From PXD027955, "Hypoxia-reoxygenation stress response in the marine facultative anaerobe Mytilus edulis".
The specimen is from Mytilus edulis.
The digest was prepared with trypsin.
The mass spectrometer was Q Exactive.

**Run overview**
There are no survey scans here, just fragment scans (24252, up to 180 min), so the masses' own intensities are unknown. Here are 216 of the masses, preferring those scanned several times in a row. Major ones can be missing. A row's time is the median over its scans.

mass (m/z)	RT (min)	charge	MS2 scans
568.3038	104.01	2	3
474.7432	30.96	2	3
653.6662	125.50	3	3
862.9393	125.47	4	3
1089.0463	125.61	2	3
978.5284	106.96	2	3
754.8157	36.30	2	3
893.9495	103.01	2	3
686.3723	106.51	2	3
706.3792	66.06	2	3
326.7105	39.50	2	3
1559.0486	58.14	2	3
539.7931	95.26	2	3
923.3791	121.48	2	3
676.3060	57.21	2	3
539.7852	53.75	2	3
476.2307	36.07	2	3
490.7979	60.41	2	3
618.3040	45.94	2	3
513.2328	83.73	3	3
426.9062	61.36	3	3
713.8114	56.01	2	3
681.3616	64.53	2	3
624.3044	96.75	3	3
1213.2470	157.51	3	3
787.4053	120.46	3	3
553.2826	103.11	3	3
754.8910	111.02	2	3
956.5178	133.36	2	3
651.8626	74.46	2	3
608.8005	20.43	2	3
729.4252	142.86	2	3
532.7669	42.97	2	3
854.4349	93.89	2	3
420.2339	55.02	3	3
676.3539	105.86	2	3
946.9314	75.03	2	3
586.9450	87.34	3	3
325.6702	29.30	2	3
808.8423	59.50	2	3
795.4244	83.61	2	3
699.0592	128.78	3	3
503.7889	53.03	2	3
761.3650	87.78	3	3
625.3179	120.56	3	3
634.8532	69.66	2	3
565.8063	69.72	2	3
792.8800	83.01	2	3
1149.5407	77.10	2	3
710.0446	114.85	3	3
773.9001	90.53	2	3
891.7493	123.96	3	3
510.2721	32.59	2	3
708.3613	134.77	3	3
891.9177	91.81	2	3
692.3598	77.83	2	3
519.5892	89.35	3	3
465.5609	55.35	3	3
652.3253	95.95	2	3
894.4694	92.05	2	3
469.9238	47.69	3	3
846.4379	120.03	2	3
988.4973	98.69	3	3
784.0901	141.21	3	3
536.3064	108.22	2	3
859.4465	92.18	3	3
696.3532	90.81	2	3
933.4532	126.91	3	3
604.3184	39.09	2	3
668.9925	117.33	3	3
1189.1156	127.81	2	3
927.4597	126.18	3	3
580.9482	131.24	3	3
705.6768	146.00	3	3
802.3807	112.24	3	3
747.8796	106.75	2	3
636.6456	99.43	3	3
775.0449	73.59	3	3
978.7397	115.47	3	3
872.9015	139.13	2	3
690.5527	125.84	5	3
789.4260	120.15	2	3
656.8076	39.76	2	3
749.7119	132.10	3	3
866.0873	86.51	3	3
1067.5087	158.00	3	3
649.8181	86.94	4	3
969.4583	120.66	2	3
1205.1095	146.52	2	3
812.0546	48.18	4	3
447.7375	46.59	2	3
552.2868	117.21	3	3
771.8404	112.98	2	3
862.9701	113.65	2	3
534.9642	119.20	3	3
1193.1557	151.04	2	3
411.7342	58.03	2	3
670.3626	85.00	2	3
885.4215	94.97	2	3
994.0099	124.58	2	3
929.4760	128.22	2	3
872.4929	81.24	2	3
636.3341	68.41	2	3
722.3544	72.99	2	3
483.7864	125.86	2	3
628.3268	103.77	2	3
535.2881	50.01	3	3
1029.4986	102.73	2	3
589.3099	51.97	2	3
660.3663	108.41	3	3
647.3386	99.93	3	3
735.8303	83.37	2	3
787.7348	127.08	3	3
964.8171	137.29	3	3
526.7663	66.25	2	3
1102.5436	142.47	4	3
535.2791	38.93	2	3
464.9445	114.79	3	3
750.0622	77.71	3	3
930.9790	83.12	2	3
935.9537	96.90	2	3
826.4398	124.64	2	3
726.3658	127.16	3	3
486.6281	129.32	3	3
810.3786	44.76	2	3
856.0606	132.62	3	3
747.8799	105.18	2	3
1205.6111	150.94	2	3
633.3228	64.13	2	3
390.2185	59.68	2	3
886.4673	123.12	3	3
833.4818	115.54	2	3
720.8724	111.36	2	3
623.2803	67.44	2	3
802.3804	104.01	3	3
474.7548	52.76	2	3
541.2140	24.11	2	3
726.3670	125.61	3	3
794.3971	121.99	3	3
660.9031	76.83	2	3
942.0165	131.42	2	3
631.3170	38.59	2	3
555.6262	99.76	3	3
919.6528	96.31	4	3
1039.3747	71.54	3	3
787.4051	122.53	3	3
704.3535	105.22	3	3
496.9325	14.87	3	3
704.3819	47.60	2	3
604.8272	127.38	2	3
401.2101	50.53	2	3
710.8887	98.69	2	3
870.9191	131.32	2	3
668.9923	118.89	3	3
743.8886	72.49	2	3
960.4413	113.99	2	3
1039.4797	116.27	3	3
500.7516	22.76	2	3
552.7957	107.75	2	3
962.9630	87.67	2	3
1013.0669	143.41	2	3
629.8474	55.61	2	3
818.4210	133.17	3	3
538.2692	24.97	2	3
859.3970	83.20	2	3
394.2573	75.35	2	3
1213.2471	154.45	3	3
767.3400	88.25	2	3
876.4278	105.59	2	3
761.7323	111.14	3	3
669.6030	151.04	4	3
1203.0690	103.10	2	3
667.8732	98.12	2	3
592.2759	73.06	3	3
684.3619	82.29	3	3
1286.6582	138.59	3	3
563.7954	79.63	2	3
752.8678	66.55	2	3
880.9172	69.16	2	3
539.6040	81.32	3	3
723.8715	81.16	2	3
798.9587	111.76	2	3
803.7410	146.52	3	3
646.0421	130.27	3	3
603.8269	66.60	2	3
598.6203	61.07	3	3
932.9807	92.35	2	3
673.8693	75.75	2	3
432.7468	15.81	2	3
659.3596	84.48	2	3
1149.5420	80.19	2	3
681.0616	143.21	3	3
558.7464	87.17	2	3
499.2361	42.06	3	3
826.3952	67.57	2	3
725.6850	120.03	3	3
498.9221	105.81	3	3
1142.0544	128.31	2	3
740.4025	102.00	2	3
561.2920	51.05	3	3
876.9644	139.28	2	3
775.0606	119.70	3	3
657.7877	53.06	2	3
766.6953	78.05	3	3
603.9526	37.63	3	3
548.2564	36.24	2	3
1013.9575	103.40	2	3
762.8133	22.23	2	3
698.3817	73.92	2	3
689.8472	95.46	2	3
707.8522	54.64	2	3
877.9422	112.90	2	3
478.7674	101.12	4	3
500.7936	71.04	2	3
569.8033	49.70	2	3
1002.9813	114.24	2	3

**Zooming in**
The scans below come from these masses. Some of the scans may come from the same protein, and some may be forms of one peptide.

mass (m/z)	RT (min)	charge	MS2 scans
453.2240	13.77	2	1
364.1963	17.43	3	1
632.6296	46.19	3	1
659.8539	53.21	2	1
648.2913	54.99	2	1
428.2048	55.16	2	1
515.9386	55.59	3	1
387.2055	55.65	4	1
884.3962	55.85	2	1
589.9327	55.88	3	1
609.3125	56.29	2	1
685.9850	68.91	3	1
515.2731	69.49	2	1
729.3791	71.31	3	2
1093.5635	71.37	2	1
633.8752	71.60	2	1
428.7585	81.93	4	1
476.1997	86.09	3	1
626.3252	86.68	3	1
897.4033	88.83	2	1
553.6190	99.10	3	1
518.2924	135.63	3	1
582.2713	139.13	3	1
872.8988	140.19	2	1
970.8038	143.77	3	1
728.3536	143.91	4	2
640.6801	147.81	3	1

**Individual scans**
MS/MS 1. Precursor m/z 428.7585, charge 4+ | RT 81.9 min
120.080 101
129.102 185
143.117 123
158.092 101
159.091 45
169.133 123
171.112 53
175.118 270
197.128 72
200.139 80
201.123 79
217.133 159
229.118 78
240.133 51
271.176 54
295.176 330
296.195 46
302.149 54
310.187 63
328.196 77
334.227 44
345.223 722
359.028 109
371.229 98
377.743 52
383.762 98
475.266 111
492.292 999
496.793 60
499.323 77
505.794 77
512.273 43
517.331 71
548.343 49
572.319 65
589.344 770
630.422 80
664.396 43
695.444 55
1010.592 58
Peak assignments: 120.080 imm(F); 143.117 internal GL-CO; 158.092 y1-NH3; 169.133 internal PV-CO; 171.112 internal GL; 175.118 y1; 197.128 internal PV; 201.123 internal SL; 229.118 internal VE; 271.176 y2-NH3; 295.176 y5^2; 296.195 internal PVV; 302.149 internal PFG; 328.196 y3-NH3; 345.223 y3; 371.229 b3; 475.266 y4-NH3; 492.292 y4; 496.793 b9-H2O^2; 499.323 b4; 505.794 b9^2; 512.273 internal PVVES; 572.319 y5-NH3; 589.344 y5; 695.444 b6; 1010.592 b9
Best match: KLEKPVVESLPFGLR - 99%
Source protein: Galectin domain-containing protein (MEDL_66897, A0A8S3VNS3)

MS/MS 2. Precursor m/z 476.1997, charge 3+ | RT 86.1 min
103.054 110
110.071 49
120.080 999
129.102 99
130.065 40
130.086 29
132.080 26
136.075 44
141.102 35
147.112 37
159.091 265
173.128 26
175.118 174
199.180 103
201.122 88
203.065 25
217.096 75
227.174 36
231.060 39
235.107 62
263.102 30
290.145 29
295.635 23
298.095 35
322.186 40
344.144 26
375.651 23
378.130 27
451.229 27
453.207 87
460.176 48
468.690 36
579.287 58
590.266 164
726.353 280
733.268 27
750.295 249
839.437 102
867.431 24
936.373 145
Peak assignments: 110.071 imm(H); 120.080 imm(F); 136.075 imm(Y); 159.091 imm(W); 175.118 y1; 203.065 internal DD-CO; 231.060 internal DD; 235.107 a2; 263.102 b2; 290.145 y2; 295.635 y4^2; 298.095 internal C(+57.02)H; 344.144 internal DDL; 375.651 y5^2; 378.130 b3; 453.207 y3; 460.176 y6-NH3^2; 468.690 y6^2; 590.266 y4; 733.268 y5-NH3; 750.295 y5; 936.373 y6
Best match: FDDLWC(+57.02)HYDR - 99%
Source protein: C-type lectin domain-containing protein (MEDL_62669, A0A8S3UZL8)

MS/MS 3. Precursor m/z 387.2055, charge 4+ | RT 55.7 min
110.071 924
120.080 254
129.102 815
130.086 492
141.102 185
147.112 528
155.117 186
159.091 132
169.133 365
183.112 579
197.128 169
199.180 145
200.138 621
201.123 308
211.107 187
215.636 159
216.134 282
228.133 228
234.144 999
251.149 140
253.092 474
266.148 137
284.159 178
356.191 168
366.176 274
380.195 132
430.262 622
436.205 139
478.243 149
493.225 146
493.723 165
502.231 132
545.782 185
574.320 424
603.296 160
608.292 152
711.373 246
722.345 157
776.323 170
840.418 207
Peak assignments: 110.071 imm(H); 129.102 y1-H2O; 130.086 y1-NH3; 147.112 y1; 169.133 internal PV-CO; 197.128 internal PV; 200.138 a2; 211.107 b2-NH3; 215.636 y4^2; 216.134 y2-H2O; 228.133 b2; 234.144 y2; 251.149 internal HL; 253.092 internal DH; 266.148 internal SPV-H2O; 284.159 internal SPV; 356.191 y7^2; 366.176 internal LDH; 430.262 y4; 478.243 y13^3; 545.782 y10^2; 574.320 y6; 603.296 y11^2; 711.373 y7; 840.418 y8
Best match: LNLDHLEHGSPVSK - 99%
Source protein: Vacuolar protein sorting-associated protein 35 (MEDL_10912, A0A8S3QNE7)

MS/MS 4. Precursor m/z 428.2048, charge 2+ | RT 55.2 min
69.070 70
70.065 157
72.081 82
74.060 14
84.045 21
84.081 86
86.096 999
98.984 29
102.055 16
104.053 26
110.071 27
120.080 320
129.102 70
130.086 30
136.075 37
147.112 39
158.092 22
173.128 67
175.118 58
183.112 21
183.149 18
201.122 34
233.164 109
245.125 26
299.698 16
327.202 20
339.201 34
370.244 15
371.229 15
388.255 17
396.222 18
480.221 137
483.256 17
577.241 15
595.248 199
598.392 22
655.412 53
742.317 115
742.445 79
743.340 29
Peak assignments: 86.096 imm(L/I); 104.053 imm(M); 120.080 imm(F); 158.092 y1-NH3; 175.118 y1; 233.164 a2; 245.125 y2-NH3; 480.221 y4; 577.241 y5-H2O; 595.248 y5; 742.317 y6
Best match: IFDSMSR - 99%
Source protein: isocitrate dehydrogenase (NAD(+)) (MEDL_51462, A0A8S3TZL8)

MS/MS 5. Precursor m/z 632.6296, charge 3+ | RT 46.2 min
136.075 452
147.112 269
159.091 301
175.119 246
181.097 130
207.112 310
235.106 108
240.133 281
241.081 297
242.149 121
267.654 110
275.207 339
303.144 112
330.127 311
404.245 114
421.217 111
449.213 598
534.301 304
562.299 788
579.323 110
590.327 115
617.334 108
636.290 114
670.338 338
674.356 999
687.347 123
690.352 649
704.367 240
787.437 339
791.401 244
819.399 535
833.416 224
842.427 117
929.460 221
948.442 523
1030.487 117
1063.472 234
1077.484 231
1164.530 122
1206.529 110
Peak assignments: 136.075 imm(Y); 147.112 y1; 159.091 imm(W); 242.149 internal IQ; 275.207 y2; 303.144 b2-NH3; 404.245 y3; 421.217 a3; 449.213 b3; 534.301 a4; 562.299 b4; 590.327 y4; 687.347 y5-NH3; 690.352 b5; 704.367 y5; 791.401 a6; 819.399 b6; 833.416 y6; 948.442 b7; 1063.472 b8; 1077.484 y8; 1206.529 y9
Best match: YREIQEEDENWEKK - 99%
Source protein: Vacuolar protein sorting-associated protein 35 (MEDL_10912, A0A8S3QNE7)

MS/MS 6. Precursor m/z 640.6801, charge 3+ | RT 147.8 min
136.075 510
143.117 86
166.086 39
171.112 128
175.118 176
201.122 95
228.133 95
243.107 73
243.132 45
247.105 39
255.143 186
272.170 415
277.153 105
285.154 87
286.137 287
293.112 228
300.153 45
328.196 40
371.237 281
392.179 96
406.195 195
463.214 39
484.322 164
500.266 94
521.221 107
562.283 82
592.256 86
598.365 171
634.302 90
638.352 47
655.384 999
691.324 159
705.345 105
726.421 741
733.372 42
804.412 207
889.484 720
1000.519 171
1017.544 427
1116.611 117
Peak assignments: 136.075 imm(Y); 143.117 a2; 171.112 b2; 175.118 y1; 228.133 internal VQ; 243.107 internal AGN; 243.132 internal EL; 255.143 y2-NH3; 272.170 y2; 277.153 internal LY; 285.154 internal GNI; 286.137 b3; 293.112 internal YE; 300.153 internal ADL; 328.196 y6^2; 371.237 y3; 392.179 internal DLY; 406.195 internal LYE; 463.214 internal ADLY; 484.322 y4; 521.221 internal DLYE; 562.283 b5; 598.365 y5; 638.352 y6-NH3; 655.384 y6; 691.324 b6; 726.421 y7; 804.412 b7; 889.484 y8; 1000.519 y9-NH3; 1017.544 y9; 1116.611 y10
Best match: VADLYELVQYAGNIVPR - 99%
Source protein: Vacuolar protein sorting-associated protein 35 (MEDL_10912, A0A8S3QNE7)

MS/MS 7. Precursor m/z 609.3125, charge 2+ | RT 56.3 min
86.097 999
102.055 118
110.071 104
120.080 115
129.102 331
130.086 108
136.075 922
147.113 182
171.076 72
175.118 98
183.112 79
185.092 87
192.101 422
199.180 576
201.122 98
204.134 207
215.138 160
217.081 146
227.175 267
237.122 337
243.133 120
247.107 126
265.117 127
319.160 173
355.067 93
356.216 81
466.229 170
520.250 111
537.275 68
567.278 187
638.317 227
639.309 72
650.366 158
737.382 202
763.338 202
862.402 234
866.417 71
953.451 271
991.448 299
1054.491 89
Peak assignments: 86.097 imm(L/I); 102.055 imm(E); 129.102 y1-H2O; 130.086 y1-NH3; 147.113 y1; 199.180 a2; 227.175 b2; 356.216 b3; 520.250 y4; 763.338 y6; 862.402 y7; 991.448 y8; 1054.491 b9-NH3
Best match: LLEVNENC(+57.02)VK - 99%
Source protein: SH2B adapter protein 1,SH2B adapter protein 3 (MEDL_36598, A0A8S3SY93)
Further peaks fit a co-eluting peptide: YTSEVATFDGK (2+, m/z 609.29): 204.134 y2; 265.117 b2; 319.160 y3; 466.229 y4; 567.278 y5; 737.382 y7; 866.417 y8; 953.451 y9

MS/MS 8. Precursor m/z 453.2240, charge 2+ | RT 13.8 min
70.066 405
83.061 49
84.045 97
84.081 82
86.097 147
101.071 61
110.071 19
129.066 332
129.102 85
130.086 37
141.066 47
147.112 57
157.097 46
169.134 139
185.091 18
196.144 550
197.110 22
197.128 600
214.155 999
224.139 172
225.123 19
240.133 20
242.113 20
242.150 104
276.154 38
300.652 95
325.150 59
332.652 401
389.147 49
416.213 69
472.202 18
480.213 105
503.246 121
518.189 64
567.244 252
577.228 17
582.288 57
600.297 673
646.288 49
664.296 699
Peak assignments: 70.066 imm(P); 84.045 imm(E-H2O); 84.081 imm(K-NH3); 86.097 imm(L/I); 101.071 a1; 129.102 y1-H2O; 130.086 y1-NH3; 147.112 y1; 157.097 internal PS-CO; 185.091 internal PS; 214.155 a2; 224.139 b2-H2O; 225.123 b2-NH3; 242.113 internal PSG; 242.150 b2; 276.154 y2; 300.652 y6-CH4SO^2; 332.652 y6^2; 389.147 internal PSGM(+15.99); 416.213 y4-CH4SO; 480.213 y4; 503.246 y5-CH4SO; 518.189 internal PSGM(+15.99)E; 567.244 y5; 600.297 y6-CH4SO; 646.288 y6-H2O; 664.296 y6
Best match: QIPSGM(+15.99)EK - 99%
Source protein: Galectin domain-containing protein (MEDL_66897, A0A8S3VNS3)

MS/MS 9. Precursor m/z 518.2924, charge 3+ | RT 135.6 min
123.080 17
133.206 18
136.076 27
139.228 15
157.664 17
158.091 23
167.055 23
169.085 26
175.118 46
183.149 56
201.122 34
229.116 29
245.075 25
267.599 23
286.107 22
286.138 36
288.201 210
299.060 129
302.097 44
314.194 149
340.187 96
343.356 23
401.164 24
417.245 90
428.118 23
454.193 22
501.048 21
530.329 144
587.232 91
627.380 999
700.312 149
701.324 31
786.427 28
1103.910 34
Peak assignments: 158.091 y1-NH3; 175.118 y1; 201.122 a2; 229.116 b2; 245.075 internal DE; 286.138 internal DLG; 288.201 y2; 302.097 internal GDE; 314.194 y5^2; 340.187 internal PLE; 401.164 internal DLGD; 417.245 y3; 530.329 y4; 627.380 y5; 700.312 b7
Best match: IDLGDEGLIPLEIR - 99%
Source protein: SELENBP1 (MEDL_16819, A0A8S3R0G6)

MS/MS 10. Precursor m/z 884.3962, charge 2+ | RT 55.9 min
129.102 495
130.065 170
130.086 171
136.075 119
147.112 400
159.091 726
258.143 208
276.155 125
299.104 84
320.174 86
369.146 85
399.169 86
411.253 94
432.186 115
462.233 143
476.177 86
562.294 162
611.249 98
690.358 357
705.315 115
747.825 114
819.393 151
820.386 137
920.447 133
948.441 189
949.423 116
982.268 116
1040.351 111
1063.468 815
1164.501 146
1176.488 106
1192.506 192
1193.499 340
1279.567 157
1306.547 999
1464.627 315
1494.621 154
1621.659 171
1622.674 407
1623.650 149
Against scan 5, this peptide measures about 128.09 Da lighter. The peaks in common include scan 5's b4, b5, b6, b7, b8 and y1. Shifted by that mass: that scan's y3 to 276.155 (y2 here), y4 to 462.233 (y3 here), y6 to 705.315 (y5 here).
Peak assignments: 129.102 y1-H2O; 130.086 y1-NH3; 136.075 imm(Y); 147.112 y1; 159.091 imm(W); 258.143 y2-H2O; 276.155 y2; 320.174 b2; 432.186 b3-NH3; 462.233 y3; 562.294 b4; 690.358 b5; 705.315 y5; 819.393 b6; 920.447 a7; 948.441 b7; 1063.468 b8; 1192.506 b9; 1306.547 b10; 1621.659 b12
Best match: YREIQEEDENWEK - 99%
Source protein: Vacuolar protein sorting-associated protein 35 (MEDL_10912, A0A8S3QNE7)

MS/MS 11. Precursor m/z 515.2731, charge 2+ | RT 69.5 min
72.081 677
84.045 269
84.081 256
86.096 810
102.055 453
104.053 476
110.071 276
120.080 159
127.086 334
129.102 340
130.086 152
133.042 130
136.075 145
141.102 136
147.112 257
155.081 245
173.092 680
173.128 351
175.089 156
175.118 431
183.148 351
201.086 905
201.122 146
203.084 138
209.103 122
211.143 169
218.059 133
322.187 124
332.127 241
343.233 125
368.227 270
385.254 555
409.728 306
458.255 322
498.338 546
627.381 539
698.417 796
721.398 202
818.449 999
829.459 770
Peak assignments: 84.045 imm(E-H2O); 86.096 imm(L/I); 102.055 imm(E); 104.053 imm(M); 173.092 a2; 175.089 internal MA-CO; 175.118 y1; 183.148 internal IP-CO; 201.086 b2; 203.084 internal MA; 211.143 internal IP; 332.127 b3; 368.227 y3-NH3; 385.254 y3; 498.338 y4; 627.381 y5; 698.417 y6; 829.459 y7
Best match: AEMAEIPLR - 99%
Source protein: Vacuolar protein sorting-associated protein 35 (MEDL_10912, A0A8S3QNE7)

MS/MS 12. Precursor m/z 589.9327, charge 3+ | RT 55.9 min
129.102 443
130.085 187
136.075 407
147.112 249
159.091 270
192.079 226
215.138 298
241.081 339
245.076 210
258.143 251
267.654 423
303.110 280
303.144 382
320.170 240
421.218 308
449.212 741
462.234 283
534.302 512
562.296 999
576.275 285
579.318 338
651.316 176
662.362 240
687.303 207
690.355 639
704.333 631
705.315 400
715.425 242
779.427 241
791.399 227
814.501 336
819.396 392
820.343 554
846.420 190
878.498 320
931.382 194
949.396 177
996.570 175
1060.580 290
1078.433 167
Same neutral mass as scan 10, in a different charge state and at about the same time. The peaks in common include scan 10's b2, b4, b5, b6, y1, y3 and y5.
Peak assignments: 129.102 y1-H2O; 130.085 y1-NH3; 136.075 imm(Y); 147.112 y1; 159.091 imm(W); 245.076 internal ED; 258.143 y2-H2O; 303.144 b2-NH3; 320.170 b2; 421.218 a3; 449.212 b3; 462.234 y3; 534.302 a4; 562.296 b4; 576.275 y4; 662.362 a5; 687.303 y5-H2O; 690.355 b5; 705.315 y5; 791.399 a6; 819.396 b6; 820.343 y6; 931.382 y7-H2O; 1078.433 y8
Best match: YREIQEEDENWEK - 99%
Source protein: Vacuolar protein sorting-associated protein 35 (MEDL_10912, A0A8S3QNE7)

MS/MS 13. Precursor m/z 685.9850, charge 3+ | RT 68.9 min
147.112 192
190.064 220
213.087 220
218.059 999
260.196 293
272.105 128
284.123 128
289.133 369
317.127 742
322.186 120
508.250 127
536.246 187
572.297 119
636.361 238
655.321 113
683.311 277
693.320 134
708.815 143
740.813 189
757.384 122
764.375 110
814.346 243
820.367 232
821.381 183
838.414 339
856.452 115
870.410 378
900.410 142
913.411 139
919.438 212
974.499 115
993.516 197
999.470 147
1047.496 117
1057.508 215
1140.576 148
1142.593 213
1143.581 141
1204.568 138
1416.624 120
Peak assignments: 147.112 y1; 190.064 a2; 213.087 internal PD; 218.059 b2; 260.196 y2; 289.133 a3; 317.127 b3; 536.246 internal PDVSH; 683.311 internal PDVSHF; 693.320 y6; 757.384 y7-CH4SO; 764.375 y13^2; 821.381 y7; 838.414 y15-CH4SO^2; 856.452 y8-CH4SO; 870.410 y15^2; 993.516 y9-CH4SO; 1057.508 y9; 1140.576 y10-CH4SO; 1204.568 y10
Best match: C(+57.02)GVPDVSHFHVQGNM(+15.99)DIK - 99%
Source protein: Galectin domain-containing protein (MEDL_66897, A0A8S3VNS3)

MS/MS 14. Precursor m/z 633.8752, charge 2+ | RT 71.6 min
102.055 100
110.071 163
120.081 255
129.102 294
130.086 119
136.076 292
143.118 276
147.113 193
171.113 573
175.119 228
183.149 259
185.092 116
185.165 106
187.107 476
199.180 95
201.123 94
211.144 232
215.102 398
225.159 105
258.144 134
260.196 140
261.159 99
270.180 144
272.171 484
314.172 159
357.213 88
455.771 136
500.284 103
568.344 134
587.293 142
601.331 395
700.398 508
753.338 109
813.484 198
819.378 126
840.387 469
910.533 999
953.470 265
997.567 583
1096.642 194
Peak assignments: no ion series assigned
Best match: no peptide assigned

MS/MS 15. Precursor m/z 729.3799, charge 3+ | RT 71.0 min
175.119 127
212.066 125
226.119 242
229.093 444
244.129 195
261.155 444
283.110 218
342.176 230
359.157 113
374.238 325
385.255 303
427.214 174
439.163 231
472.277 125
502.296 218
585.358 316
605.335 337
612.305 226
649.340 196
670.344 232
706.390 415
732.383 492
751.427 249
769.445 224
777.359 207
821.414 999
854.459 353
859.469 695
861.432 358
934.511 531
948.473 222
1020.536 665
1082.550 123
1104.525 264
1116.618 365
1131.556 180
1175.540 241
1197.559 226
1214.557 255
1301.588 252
Peak assignments: 244.129 y2-NH3; 261.155 y2; 359.157 internal TEQ; 374.238 y3; 427.214 internal PSLE; 472.277 b4; 502.296 y4; 585.358 b5; 732.383 y6; 751.427 b7-H2O; 769.445 b7; 861.432 y7; 1104.525 y9; 1175.540 y10
Best match: IKETLPSLEANEETEQINK - 99%
Source protein: Vacuolar protein sorting-associated protein 35 (MEDL_10912, A0A8S3QNE7)

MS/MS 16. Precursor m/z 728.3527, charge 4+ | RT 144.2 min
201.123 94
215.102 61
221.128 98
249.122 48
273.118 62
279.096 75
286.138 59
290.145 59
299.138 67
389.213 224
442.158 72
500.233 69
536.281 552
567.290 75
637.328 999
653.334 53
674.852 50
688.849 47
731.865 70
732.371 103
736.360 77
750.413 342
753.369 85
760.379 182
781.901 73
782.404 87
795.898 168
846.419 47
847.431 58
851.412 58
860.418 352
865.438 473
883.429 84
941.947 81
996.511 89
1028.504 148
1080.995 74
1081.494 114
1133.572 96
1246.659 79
Peak assignments: 215.102 b2; 221.128 internal TF-CO; 249.122 internal TF; 273.118 y2-NH3; 279.096 internal YD; 286.138 internal DLG; 290.145 y2; 389.213 y3; 442.158 internal YYD; 500.233 b5; 536.281 y4; 567.290 b10^2; 637.328 y5; 731.865 b13^2; 732.371 b13^2 iso1; 736.360 b7; 750.413 y6; 760.379 b14^2; 795.898 b15^2; 847.431 y7-H2O; 851.412 b16-H2O^2; 860.418 b16^2; 865.438 y7; 883.429 b8; 941.947 b17^2; 996.511 b9; 1028.504 y8; 1080.995 b19^2; 1081.494 b19^2 iso1; 1133.572 b10; 1246.659 b11
Best match: VDLGDVHFLHLTDGAEYYDITFVDR - 99%
Source protein: Galectin domain-containing protein (MEDL_66897, A0A8S3VNS3)

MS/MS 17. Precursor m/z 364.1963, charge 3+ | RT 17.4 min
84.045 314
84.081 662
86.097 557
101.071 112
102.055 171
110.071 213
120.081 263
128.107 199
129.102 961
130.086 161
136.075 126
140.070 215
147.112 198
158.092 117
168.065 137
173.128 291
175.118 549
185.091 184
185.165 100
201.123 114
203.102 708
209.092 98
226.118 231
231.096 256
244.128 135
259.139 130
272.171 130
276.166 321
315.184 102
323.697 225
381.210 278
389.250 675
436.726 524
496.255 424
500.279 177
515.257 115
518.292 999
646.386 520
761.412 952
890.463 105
Peak assignments: 84.045 imm(E-H2O); 84.081 imm(K-NH3); 86.097 imm(L/I); 102.055 imm(E); 158.092 y1-NH3; 173.128 a2; 175.118 y1; 201.123 b2; 203.102 internal TE-CO; 231.096 internal TE; 244.128 internal DK; 259.139 y2-NH3; 276.166 y2; 315.184 y5-NH3^2; 323.697 y5^2; 381.210 y6^2; 389.250 y3; 436.726 y7-H2O^2; 496.255 y8^2; 500.279 y4-H2O; 518.292 y4; 646.386 y5; 761.412 y6; 890.463 y7
Best match: VTEDKELTR - 99%
Source protein: SELENBP1 (MEDL_16819, A0A8S3R0G6)

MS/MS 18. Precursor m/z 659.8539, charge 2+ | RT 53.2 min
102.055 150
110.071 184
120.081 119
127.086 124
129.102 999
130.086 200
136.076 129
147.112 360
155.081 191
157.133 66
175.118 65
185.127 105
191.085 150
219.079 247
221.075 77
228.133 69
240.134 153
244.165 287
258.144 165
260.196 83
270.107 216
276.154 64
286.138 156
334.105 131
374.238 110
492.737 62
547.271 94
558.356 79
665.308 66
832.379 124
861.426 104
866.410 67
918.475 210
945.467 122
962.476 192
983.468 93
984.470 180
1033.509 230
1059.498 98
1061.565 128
Peak assignments: 102.055 imm(E); 129.102 y1-H2O; 130.086 y1-NH3; 147.112 y1; 240.134 b2-H2O; 258.144 b2; 260.196 y2; 374.238 y3; 558.356 y5; 832.379 b7; 945.467 b8; 1061.565 y9
Best match: KETC(+57.02)EIAINIK - 99%
Source protein: Galectin domain-containing protein (MEDL_66897, A0A8S3VNS3)

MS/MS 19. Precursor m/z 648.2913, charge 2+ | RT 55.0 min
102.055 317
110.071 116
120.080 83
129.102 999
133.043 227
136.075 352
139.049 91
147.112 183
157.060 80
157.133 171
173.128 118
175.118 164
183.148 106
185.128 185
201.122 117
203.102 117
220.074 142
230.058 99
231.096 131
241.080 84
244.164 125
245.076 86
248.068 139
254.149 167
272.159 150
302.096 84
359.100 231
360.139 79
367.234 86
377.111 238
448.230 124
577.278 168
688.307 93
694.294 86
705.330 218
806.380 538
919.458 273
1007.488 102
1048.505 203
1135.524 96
Peak assignments: 102.055 imm(E); 133.043 a1; 175.118 y1; 220.074 a2; 230.058 b2-H2O; 248.068 b2; 359.100 b3-H2O; 377.111 b3; 448.230 y3; 577.278 y4; 688.307 y5-NH3; 705.330 y5; 806.380 y6; 919.458 y7; 1048.505 y8; 1135.524 y9
Best match: C(+57.02)SELTQEIC(+57.02)R - 99%
Source protein: isocitrate dehydrogenase (NAD(+)) (MEDL_51462, A0A8S3TZL8)

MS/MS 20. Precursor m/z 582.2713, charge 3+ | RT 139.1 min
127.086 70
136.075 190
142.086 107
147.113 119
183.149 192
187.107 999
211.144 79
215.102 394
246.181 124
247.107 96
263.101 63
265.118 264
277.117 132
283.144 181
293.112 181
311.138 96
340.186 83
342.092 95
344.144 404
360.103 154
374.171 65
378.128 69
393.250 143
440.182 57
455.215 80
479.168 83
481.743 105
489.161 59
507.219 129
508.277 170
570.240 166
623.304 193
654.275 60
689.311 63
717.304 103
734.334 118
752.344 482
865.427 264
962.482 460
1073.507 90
Peak assignments: 136.075 imm(Y); 147.113 y1; 183.149 internal PL-CO; 187.107 a2; 211.144 internal PL; 215.102 b2; 246.181 y2; 263.101 internal DF; 265.118 internal EY-CO; 277.117 internal FE; 283.144 internal YF-CO; 293.112 internal EY; 311.138 internal YF; 340.186 internal EPL; 342.092 internal EDD-H2O; 344.144 b3; 360.103 internal EDD; 374.171 internal FEP; 378.128 internal DDF; 393.250 y3; 440.182 internal EYF; 455.215 internal PLED; 481.743 y8^2; 508.277 y4; 570.240 internal PLEDD; 623.304 y5; 654.275 b5; 717.304 internal PLEDDF; 734.334 y6-H2O; 752.344 y6; 865.427 y7; 962.482 y8; 1073.507 y9-H2O
Best match: DVEYFEPLEDDFVK - 99%
Source protein: Galectin domain-containing protein (MEDL_66897, A0A8S3VNS3)

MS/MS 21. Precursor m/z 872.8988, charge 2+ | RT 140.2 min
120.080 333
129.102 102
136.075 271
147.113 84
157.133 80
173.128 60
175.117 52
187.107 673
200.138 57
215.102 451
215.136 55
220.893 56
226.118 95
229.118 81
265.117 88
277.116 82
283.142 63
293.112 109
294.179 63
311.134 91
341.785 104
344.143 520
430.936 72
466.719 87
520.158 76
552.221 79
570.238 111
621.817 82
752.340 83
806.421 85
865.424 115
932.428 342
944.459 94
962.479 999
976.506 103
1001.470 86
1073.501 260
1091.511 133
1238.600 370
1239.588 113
The same neutral mass as scan 20, in a different charge state. The peaks in common include scan 20's b2, b3, y1, y6, y7 and y8.
Peak assignments: 120.080 imm(F); 129.102 y1-H2O; 136.075 imm(Y); 147.113 y1; 187.107 a2; 215.102 b2; 229.118 internal VE; 265.117 internal EY-CO; 277.116 internal FE; 293.112 internal EY; 344.143 b3; 570.238 internal PLEDD; 752.340 y6; 865.424 y7; 944.459 y8-H2O; 962.479 y8; 1073.501 y9-H2O; 1091.511 y9; 1238.600 y10
Best match: DVEYFEPLEDDFVK - 99%
Source protein: Galectin domain-containing protein (MEDL_66897, A0A8S3VNS3)

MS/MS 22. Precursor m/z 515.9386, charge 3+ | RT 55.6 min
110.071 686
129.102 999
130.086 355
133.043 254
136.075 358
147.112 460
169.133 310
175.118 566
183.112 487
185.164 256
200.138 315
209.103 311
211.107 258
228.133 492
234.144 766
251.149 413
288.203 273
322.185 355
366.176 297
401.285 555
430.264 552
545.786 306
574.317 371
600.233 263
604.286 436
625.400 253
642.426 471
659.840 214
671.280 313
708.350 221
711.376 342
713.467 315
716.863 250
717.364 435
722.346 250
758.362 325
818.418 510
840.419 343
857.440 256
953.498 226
Same neutral mass as scan 3, at another charge and at about the same time. Recurring here: that scan's b2, y1, y2, y4, y6, y7, y8 and y10^2.
Peak assignments: 110.071 imm(H); 129.102 y1-H2O; 130.086 y1-NH3; 147.112 y1; 200.138 a2; 211.107 b2-NH3; 228.133 b2; 234.144 y2; 251.149 internal HL; 366.176 internal LDH; 430.264 y4; 545.786 y10^2; 574.317 y6; 659.840 y12^2; 708.350 y13-NH3^2; 711.376 y7; 716.863 y13^2; 717.364 y13^2 iso1; 840.419 y8; 953.498 y9
Best match: LNLDHLEHGSPVSK - 99%
Source protein: Vacuolar protein sorting-associated protein 35 (MEDL_10912, A0A8S3QNE7)

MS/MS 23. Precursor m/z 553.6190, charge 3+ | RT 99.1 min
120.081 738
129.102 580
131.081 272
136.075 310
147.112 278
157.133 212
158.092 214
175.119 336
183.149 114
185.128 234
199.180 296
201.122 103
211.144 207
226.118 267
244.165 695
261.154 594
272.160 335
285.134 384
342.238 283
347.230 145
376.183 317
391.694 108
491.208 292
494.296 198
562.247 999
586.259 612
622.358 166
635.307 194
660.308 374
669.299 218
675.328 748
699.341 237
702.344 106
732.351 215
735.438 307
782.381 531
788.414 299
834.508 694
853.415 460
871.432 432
Peak assignments: 120.081 imm(F); 129.102 y1-H2O; 131.081 y2^2; 147.112 y1; 157.133 internal AL-CO; 185.128 internal AL; 261.154 y2; 285.134 b2; 376.183 y3; 391.694 b7-H2O^2; 491.208 y4; 562.247 y5; 586.259 b5; 675.328 y6; 699.341 b6; 782.381 b7-H2O; 788.414 y7; 853.415 b8-H2O; 871.432 b8
Best match: FHTEALTALLADDNK - 99%
Source protein: Eukaryotic peptide chain release factor subunit 1 (MEDL_37556, A0A8S3STS9)

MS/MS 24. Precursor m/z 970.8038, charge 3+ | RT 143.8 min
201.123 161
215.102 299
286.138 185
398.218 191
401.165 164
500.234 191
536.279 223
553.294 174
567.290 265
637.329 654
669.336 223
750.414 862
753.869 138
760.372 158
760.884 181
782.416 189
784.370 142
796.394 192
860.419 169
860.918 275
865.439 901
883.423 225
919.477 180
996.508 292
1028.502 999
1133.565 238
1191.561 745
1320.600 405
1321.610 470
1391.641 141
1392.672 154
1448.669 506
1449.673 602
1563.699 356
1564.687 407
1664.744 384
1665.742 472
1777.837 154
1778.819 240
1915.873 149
Same neutral mass as scan 16, at another charge and at about the same time. Recurring here: that scan's b10^2, b14^2, b16^2, y4, y5, y6, y7 and y8.
Peak assignments: 215.102 b2; 286.138 internal DLG; 398.218 internal HFL; 401.165 internal DLGD; 500.234 b5; 536.279 y4; 567.290 b10^2; 637.329 y5; 750.414 y6; 760.372 b14^2; 860.419 b16^2; 860.918 b16^2 iso1; 865.439 y7; 883.423 b8; 996.508 b9; 1028.502 y8; 1133.565 b10; 1191.561 y9; 1320.600 y10; 1321.610 y10 iso1; 1391.641 y11; 1448.669 y12; 1449.673 y12 iso1; 1563.699 y13; 1664.744 y14; 1665.742 y14 iso1; 1777.837 y15
Best match: VDLGDVHFLHLTDGAEYYDITFVDR - 99%
Source protein: Galectin domain-containing protein (MEDL_66897, A0A8S3VNS3)

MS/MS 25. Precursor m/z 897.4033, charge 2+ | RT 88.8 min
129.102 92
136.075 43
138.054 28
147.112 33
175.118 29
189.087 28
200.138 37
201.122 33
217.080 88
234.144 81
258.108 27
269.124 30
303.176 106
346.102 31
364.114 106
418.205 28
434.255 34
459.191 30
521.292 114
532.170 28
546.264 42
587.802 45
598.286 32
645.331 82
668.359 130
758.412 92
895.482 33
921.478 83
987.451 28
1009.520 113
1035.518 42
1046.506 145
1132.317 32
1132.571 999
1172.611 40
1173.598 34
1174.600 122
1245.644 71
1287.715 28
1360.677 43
Peak assignments: 129.102 y1-H2O; 136.075 imm(Y); 147.112 y1; 189.087 a2; 217.080 b2; 234.144 y2; 258.108 internal EAG; 434.255 y4; 521.292 y5; 668.359 y6; 895.482 y8; 1009.520 y9; 1172.611 y10
Best match: SEAGEM(+15.99)YNNIFSTVSK via the M+1 peak - 95%
Source protein: VWFA domain-containing protein (MEDL_12135, A0A8S3QKY7)

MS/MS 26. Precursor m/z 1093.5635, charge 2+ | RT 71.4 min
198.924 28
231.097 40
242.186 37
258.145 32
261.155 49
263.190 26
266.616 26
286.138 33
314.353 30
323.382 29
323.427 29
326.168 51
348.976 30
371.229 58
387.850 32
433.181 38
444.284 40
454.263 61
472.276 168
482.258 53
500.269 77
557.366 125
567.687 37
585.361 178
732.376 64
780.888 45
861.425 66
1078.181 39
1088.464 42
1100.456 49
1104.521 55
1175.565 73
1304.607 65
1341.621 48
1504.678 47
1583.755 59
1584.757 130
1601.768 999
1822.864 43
The same neutral mass as scan 15, at another charge and at about the same time. The peaks in common include that scan's b4, b5, y2, y6, y7, y9 and y10.
Peak assignments: 231.097 internal ET; 242.186 b2; 258.145 internal KE; 261.155 y2; 371.229 b3; 444.284 a4; 454.263 b4-H2O; 472.276 b4; 557.366 a5; 585.361 b5; 732.376 y6; 861.425 y7; 1104.521 y9; 1175.565 y10; 1304.607 y11; 1583.755 y14-H2O; 1584.757 y14-NH3; 1601.768 y14
Best match: IKETLPSLEANEETEQINK - 99%
Source protein: Vacuolar protein sorting-associated protein 35 (MEDL_10912, A0A8S3QNE7)

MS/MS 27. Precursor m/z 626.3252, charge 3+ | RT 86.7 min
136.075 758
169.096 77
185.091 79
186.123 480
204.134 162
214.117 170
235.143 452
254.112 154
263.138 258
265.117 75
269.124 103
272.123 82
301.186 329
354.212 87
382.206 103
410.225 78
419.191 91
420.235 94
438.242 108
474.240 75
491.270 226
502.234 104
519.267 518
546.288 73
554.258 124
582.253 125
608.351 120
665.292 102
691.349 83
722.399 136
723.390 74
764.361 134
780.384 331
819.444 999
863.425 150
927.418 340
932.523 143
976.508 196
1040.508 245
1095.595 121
Peak assignments: 136.075 imm(Y); 185.091 internal PS; 186.123 y2-H2O; 204.134 y2; 235.143 a2; 254.112 internal PSS-H2O; 263.138 b2; 265.117 internal YT; 269.124 internal PNG; 272.123 internal PSS; 301.186 y3; 382.206 internal IPNG; 410.225 y8^2; 419.191 internal PSSF; 420.235 y4-H2O; 438.242 y4; 519.267 internal PNGLH; 582.253 internal PSSFY; 608.351 y6; 722.399 y7; 764.361 b7-H2O; 780.384 b14-NH3^2; 819.444 y8; 927.418 b8-H2O; 932.523 y9; 1040.508 b9-H2O; 1095.595 y10
Best match: VYTPSSFYIPNGLHPGK - 99%
Source protein: a variant or close relative of Galectin domain-containing protein (MEDL_66897, A0A8S3VNS3)

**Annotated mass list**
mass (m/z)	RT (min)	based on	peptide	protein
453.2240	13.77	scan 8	QIPSGM(+15.99)EK	Galectin domain-containing protein (A0A8S3VNS3)
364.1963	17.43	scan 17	VTEDKELTR	SELENBP1 (A0A8S3R0G6)
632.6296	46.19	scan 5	YREIQEEDENWEKK	Vacuolar protein sorting-associated protein 35 (A0A8S3QNE7)
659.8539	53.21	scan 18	KETC(+57.02)EIAINIK	Galectin domain-containing protein (A0A8S3VNS3)
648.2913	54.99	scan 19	C(+57.02)SELTQEIC(+57.02)R	isocitrate dehydrogenase (NAD(+)) (A0A8S3TZL8)
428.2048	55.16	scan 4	IFDSMSR	isocitrate dehydrogenase (NAD(+)) (A0A8S3TZL8)
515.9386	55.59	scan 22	LNLDHLEHGSPVSK	Vacuolar protein sorting-associated protein 35 (A0A8S3QNE7)
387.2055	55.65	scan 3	LNLDHLEHGSPVSK	Vacuolar protein sorting-associated protein 35 (A0A8S3QNE7)
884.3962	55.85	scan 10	YREIQEEDENWEK	Vacuolar protein sorting-associated protein 35 (A0A8S3QNE7)
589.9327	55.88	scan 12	YREIQEEDENWEK	Vacuolar protein sorting-associated protein 35 (A0A8S3QNE7)
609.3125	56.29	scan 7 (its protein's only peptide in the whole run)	LLEVNENC(+57.02)VK	SH2B adapter protein 1,SH2B adapter protein 3 (A0A8S3SY93) (rests on one peptide)
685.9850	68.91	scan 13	C(+57.02)GVPDVSHFHVQGNM(+15.99)DIK	Galectin domain-containing protein (A0A8S3VNS3)
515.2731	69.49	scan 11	AEMAEIPLR	Vacuolar protein sorting-associated protein 35 (A0A8S3QNE7)
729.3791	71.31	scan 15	IKETLPSLEANEETEQINK	Vacuolar protein sorting-associated protein 35 (A0A8S3QNE7)
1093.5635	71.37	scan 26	IKETLPSLEANEETEQINK	Vacuolar protein sorting-associated protein 35 (A0A8S3QNE7)
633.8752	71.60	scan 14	no label	-
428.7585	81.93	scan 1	KLEKPVVESLPFGLR	Galectin domain-containing protein (A0A8S3VNS3)
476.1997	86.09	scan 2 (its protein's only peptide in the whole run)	FDDLWC(+57.02)HYDR	C-type lectin domain-containing protein (A0A8S3UZL8) (rests on one peptide)
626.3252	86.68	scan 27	VYTPSSFYIPNGLHPGK	a variant or close relative of Galectin domain-containing protein (A0A8S3VNS3)
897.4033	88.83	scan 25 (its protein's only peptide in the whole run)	SEAGEM(+15.99)YNNIFSTVSK via the M+1 peak	VWFA domain-containing protein (A0A8S3QKY7) (rests on one peptide)
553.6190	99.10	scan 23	FHTEALTALLADDNK	Eukaryotic peptide chain release factor subunit 1 (A0A8S3STS9)
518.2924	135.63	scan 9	IDLGDEGLIPLEIR	SELENBP1 (A0A8S3R0G6)
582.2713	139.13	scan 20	DVEYFEPLEDDFVK	Galectin domain-containing protein (A0A8S3VNS3)
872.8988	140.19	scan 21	DVEYFEPLEDDFVK	Galectin domain-containing protein (A0A8S3VNS3)
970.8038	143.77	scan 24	VDLGDVHFLHLTDGAEYYDITFVDR	Galectin domain-containing protein (A0A8S3VNS3)
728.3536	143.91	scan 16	VDLGDVHFLHLTDGAEYYDITFVDR	Galectin domain-containing protein (A0A8S3VNS3)
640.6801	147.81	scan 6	VADLYELVQYAGNIVPR	Vacuolar protein sorting-associated protein 35 (A0A8S3QNE7)

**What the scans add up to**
- Scans 1, 8, 13, 16, 18, 20, 21, 24 and 27: 7 peptides of Galectin domain-containing protein (MEDL_66897, A0A8S3VNS3) or of its close relatives.
- Scans 3, 5, 6, 10, 11, 12, 15, 22 and 26: 6 peptides of Vacuolar protein sorting-associated protein 35 (MEDL_10912, A0A8S3QNE7). These scans cover residues 93-109, 387-400, 547-560, 578-586 and 753-771 of its 799 residues.
- Scans 4 and 19: 2 peptides of isocitrate dehydrogenase (NAD(+)) (MEDL_51462, A0A8S3TZL8). These scans cover residues 85-91 and 272-281 of its 287 residues.
- Scans 9 and 17: 2 peptides of SELENBP1 (MEDL_16819, A0A8S3R0G6). These scans cover residues 246-259 and 368-376 of its 486 residues.